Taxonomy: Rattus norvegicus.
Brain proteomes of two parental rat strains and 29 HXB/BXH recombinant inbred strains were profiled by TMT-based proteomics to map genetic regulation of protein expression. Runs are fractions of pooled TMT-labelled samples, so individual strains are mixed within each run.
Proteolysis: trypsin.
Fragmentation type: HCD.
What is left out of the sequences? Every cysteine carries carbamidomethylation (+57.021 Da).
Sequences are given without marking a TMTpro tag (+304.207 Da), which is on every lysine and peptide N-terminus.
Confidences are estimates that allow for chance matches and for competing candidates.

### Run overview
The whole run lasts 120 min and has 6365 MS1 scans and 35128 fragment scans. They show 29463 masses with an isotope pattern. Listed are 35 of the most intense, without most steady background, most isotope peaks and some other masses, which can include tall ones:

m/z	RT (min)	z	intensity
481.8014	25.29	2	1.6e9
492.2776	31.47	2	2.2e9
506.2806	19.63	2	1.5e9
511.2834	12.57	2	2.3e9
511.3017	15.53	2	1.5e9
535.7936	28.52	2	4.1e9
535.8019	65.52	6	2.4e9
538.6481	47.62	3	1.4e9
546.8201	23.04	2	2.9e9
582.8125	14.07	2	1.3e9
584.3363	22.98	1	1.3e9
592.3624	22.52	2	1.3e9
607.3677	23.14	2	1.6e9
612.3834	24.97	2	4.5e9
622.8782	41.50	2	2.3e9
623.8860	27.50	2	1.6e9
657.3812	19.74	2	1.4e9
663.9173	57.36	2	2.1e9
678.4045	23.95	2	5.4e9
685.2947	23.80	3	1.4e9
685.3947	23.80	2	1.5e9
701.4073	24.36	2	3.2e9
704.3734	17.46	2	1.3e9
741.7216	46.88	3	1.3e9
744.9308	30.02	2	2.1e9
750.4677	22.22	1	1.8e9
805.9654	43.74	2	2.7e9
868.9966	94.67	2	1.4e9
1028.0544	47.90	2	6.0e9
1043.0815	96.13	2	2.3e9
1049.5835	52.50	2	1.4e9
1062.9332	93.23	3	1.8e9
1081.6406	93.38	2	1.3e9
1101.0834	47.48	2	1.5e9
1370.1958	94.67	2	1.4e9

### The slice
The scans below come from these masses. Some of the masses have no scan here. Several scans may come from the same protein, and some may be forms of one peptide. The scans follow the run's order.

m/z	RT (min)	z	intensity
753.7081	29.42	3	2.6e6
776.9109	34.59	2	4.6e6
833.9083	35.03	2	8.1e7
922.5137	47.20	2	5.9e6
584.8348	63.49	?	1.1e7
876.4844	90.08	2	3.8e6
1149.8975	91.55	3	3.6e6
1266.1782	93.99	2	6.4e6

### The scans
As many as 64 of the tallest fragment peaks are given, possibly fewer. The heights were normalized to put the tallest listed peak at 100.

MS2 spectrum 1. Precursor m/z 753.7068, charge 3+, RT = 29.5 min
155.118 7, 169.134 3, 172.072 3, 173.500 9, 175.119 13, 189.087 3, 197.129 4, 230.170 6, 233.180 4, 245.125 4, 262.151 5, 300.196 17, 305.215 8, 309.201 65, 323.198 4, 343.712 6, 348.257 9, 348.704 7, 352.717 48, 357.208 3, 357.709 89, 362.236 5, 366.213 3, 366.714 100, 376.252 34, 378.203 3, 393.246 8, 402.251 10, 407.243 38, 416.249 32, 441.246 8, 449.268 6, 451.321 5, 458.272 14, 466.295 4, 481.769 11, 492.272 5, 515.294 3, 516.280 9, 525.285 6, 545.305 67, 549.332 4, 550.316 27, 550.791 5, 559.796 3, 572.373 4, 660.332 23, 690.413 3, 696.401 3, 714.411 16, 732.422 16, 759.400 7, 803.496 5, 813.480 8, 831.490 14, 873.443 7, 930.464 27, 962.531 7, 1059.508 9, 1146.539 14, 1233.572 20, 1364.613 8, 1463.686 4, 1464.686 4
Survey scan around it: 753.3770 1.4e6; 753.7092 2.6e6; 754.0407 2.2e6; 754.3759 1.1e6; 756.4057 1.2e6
Candidate sequences:
  GSM[Oxidation]ISVMSSEGNVDSPVSR | 85%
From: Neurofibromin (Nf1, P97526)
Ions assigned: y5 545.305, y9 930.464, y6 660.332, y12 1233.572, b5-CH4SO 732.422, y4 458.272, b6-CH4SO 831.490, y11 1146.539, y1 175.119, y10 1059.508, y13 1364.613, whole tag 305.215, y4-NH3 441.246, y8 873.443, y7 759.400, b7-CH4SO 962.531, b2 449.268, y2 262.151, b1 362.236, y14 isotope 1464.686, y2-NH3 245.125, y14 1463.686

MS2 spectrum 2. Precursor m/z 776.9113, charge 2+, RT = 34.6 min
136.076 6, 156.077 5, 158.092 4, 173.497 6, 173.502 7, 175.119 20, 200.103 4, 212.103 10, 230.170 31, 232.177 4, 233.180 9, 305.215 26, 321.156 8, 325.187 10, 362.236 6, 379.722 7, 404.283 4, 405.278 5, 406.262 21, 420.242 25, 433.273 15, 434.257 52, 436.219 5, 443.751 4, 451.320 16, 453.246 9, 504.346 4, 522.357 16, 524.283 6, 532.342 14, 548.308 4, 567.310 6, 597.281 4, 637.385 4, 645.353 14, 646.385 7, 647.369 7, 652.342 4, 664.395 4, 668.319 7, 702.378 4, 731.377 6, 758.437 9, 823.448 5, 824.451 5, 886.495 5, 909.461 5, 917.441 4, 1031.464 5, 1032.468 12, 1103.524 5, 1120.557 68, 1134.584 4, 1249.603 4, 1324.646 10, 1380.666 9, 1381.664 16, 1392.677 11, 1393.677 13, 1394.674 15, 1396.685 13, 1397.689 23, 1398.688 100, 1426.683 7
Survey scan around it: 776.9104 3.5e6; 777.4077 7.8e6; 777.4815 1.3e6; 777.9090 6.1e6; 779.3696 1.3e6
Candidate sequences:
  DFYGEDAK | 90%
From: Aldehyde dehydrogenase, dimeric NADP-preferring (Aldh3a1, P11883)
Ions assigned: whole tag 305.215, b1 420.242, y2 522.357, y1 451.320, Y immonium 136.076, b2 567.310, y5 isotope 824.451, y5 823.448, b6 1031.464, y3 637.385, y2-H2O 504.346, a3 702.378

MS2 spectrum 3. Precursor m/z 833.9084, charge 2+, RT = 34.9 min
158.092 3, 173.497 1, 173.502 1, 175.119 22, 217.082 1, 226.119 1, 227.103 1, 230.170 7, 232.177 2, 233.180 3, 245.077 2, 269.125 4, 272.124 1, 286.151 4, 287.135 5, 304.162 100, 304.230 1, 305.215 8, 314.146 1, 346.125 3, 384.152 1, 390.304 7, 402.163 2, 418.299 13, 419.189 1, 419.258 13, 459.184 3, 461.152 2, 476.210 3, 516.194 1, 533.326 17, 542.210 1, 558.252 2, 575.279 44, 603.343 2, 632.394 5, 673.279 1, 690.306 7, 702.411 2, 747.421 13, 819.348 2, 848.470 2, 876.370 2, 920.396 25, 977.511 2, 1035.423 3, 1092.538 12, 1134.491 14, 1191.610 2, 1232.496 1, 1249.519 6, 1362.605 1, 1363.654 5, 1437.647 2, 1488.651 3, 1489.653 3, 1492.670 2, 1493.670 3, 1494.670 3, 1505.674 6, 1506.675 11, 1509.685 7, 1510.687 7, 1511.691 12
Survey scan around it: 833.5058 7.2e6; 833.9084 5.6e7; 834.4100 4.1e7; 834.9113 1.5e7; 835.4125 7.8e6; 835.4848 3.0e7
Candidate sequences:
  IDVDTEDVGDER | 99%
From: Tudor and KH domain-containing protein (Tdrkh, A6K2Q7)
Ions assigned: y2 304.162, y5 575.279, y8 920.396, y1 175.119, b2 533.326, y10 1134.491, b4 747.421, b1 418.299, b7 1092.538, whole tag 305.215, a1 390.304, y6 690.306, y11 1249.519, b10 1363.654, y2-NH3 287.135, b3 632.394, y2-H2O 286.151, y4-NH3 459.184, y9 1035.423, y1-NH3 158.092, y4 476.210, DTE internal 346.125, b6 977.511, y5-NH3 558.252, y3-NH3 402.163, b5 848.470, DTED internal 461.152, ED internal 245.077, b8 1191.610, y7 819.348, y3 419.189, y6-NH3 673.279, y11-NH3 1232.496, DT internal 217.082, DVG internal 272.124

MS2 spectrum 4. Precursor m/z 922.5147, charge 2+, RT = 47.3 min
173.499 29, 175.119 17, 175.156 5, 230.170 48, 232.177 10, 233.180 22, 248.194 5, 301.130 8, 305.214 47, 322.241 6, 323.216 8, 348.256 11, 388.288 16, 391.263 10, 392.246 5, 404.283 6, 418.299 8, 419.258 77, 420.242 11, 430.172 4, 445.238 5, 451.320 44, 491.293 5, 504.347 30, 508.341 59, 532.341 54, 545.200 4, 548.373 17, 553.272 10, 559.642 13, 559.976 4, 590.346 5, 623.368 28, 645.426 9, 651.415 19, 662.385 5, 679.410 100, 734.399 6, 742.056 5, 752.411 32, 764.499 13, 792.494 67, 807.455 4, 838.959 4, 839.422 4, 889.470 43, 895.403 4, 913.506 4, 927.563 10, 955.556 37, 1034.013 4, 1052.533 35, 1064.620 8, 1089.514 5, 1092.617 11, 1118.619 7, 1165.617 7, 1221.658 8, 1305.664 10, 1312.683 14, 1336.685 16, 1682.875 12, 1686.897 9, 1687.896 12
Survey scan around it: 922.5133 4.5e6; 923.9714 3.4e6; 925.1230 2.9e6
Candidate sequences:
  NIFIYHEDGK | 99%
From: ArfGAP with dual PH domains 1 (Adap1, A0A8I5ZRW6)
Ions assigned: b3 679.410, b1 419.258, b4 792.494, y2 508.341, b2 532.341, whole tag 305.214, y1 451.320, y5 889.470, b5 955.556, y6 1052.533, y4 752.411, a2 504.347, y3 623.368, a3 651.415, b8 1336.685, y8 1312.683, a4 764.499, b6 1092.617, a5 927.563, a1 391.263, YH internal 301.130, a6 1064.620, b7 1221.658, y7 1165.617, y4-H2O 734.399, b3-NH3 662.385, y5++ 445.238, YHED internal 545.200, precursor-H2O++ 913.506, YHE internal 430.172

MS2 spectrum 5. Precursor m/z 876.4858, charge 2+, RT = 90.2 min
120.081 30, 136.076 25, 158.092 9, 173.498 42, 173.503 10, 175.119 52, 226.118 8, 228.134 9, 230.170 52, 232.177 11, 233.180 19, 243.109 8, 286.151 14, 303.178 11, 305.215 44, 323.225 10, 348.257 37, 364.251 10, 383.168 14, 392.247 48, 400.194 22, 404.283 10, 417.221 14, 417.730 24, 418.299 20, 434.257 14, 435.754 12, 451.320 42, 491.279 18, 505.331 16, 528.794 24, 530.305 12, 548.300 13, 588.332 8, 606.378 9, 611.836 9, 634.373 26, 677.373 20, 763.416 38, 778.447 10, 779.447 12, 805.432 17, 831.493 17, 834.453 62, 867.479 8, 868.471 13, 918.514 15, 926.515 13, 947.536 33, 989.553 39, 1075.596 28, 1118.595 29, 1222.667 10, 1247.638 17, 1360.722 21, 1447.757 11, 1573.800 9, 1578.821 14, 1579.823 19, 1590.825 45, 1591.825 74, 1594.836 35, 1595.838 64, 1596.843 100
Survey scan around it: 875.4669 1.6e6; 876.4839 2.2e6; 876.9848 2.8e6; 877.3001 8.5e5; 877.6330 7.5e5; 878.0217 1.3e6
Candidate sequences:
  SLEEAIQFINQR | 99%
From: Aldehyde dehydrogenase, dimeric NADP-preferring (Aldh3a1, P11883)
Ions assigned: b5 834.453, y1 175.119, b1 392.247, whole tag 305.215, y8 989.553, b4 763.416, b6 947.536, F immonium 120.081, y9 1118.595, b7 1075.596, b3 634.373, y3-NH3 400.194, y11 1360.722, y5 677.373, y10 1247.638, y6 805.432, b2 505.331, y7 918.514, y2-NH3 286.151, y3 417.221, y4 530.305, y2 303.178, a1 364.251, b8 1222.667, a3 606.378, y1-NH3 158.092, precursor-H2O++ 867.479

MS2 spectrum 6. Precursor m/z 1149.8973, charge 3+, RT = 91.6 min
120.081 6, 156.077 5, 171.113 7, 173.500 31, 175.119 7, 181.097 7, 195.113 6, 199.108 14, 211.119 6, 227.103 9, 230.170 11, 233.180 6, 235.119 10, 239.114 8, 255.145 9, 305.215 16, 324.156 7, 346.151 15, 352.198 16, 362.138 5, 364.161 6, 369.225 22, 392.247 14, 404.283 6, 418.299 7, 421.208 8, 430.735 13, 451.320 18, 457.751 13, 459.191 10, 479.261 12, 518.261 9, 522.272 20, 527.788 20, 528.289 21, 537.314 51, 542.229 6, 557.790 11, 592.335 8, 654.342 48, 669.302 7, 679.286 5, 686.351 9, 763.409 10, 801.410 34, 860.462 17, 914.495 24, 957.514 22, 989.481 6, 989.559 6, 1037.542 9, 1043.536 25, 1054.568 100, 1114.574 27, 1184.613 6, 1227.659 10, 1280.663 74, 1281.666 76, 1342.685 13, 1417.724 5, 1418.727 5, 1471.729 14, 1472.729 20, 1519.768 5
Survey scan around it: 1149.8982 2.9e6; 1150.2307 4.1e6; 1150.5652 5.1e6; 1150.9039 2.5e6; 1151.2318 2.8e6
Candidate sequences:
  SFDFLEALDEPTMETHPEPPPPEPAPPR | 99%
From: Apical junction component 1 homolog (Ajm1, D3ZTF0)
Ions assigned: y10 1054.568, y12 isotope 1281.666, y12 1280.663, y5 537.314, b3 654.342, b4 801.410, b7 1114.574, b6 1043.536, b5 914.495, y9 957.514, y3 369.225, y10++ isotope 528.289, y10++ 527.788, b10 isotope 1472.729, y8 860.462, y3-NH3 352.198, whole tag 305.215, HPE-H2O internal 346.151, PT internal 199.108, b1 392.247, b10 1471.729, b9 1342.685, y8++ 430.735, y9++ 479.261, b8 1227.659, y7 763.409, EPTM internal 459.191, HP internal 235.119, EP internal 227.103, PEPPP internal 518.261, y10-NH3 1037.542, y2-NH3 255.145, TH internal 239.114, PEPP internal 421.208, y1 175.119, PT-H2O internal 181.097, PEP internal 324.156, PT-CO internal 171.113, HPE internal 364.161, TH-CO internal 211.119, F immonium 120.081, PP internal 195.113, y13 isotope 1418.727, y13 1417.724, TME internal 362.138

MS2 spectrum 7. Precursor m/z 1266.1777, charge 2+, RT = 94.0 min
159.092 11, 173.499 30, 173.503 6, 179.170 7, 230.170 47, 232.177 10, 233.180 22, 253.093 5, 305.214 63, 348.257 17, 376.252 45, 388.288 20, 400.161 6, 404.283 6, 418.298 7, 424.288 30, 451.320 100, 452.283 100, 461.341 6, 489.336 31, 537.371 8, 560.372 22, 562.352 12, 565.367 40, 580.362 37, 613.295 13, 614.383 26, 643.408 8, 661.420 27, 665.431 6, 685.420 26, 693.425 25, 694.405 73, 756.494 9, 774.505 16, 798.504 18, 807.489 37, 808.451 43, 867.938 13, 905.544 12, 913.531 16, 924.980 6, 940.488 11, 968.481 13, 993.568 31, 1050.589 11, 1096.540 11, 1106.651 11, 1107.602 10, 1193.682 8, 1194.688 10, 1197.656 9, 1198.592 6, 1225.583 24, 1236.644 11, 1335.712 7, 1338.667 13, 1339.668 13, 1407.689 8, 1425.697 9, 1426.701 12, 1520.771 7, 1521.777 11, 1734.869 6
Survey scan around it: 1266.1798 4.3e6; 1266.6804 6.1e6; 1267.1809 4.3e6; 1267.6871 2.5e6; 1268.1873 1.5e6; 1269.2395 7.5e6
Candidate sequences:
  FLQDCQELSLWINEK | 99%
From: Spectrin beta chain (Sptbn1, A6JQC5)
Ions assigned: b1 452.283, y1 451.320, y3 694.405, whole tag 305.214, b4 808.451, b2 565.367, y4 807.489, y2 580.362, y5 993.568, a1 424.288, b3 693.425, b7 1225.583, b8 isotope 1339.668, b8 1338.667, b5 968.481, b9 isotope 1426.701, y2-H2O 562.352, b10-H2O isotope 1521.777, y6 1106.651, b6 1096.540, W immonium 159.092, a5 940.488, y7 isotope 1194.688, b9 1425.697, y7 1193.682, b9-H2O 1407.689, a2 537.371, b10-H2O 1520.771, a3 665.431

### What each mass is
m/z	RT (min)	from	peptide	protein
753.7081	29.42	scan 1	GSM[Oxidation]ISVMSSEGNVDSPVSR	Nf1
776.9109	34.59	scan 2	DFYGEDAK	Aldh3a1
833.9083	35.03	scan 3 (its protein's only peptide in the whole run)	IDVDTEDVGDER	Tdrkh (rests on one peptide)
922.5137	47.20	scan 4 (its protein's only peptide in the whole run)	NIFIYHEDGK	Adap1 (rests on one peptide)
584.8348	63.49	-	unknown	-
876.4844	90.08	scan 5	SLEEAIQFINQR	Aldh3a1
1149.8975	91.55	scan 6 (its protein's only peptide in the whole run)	SFDFLEALDEPTMETHPEPPPPEPAPPR	Ajm1 (rests on one peptide)
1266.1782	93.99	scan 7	FLQDCQELSLWINEK	Sptbn1

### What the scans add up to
- Scans 2 and 5: 2 peptides of Aldehyde dehydrogenase, dimeric NADP-preferring (Aldh3a1, P11883). These scans cover residues 270-277 and 347-358 of its 453 residues.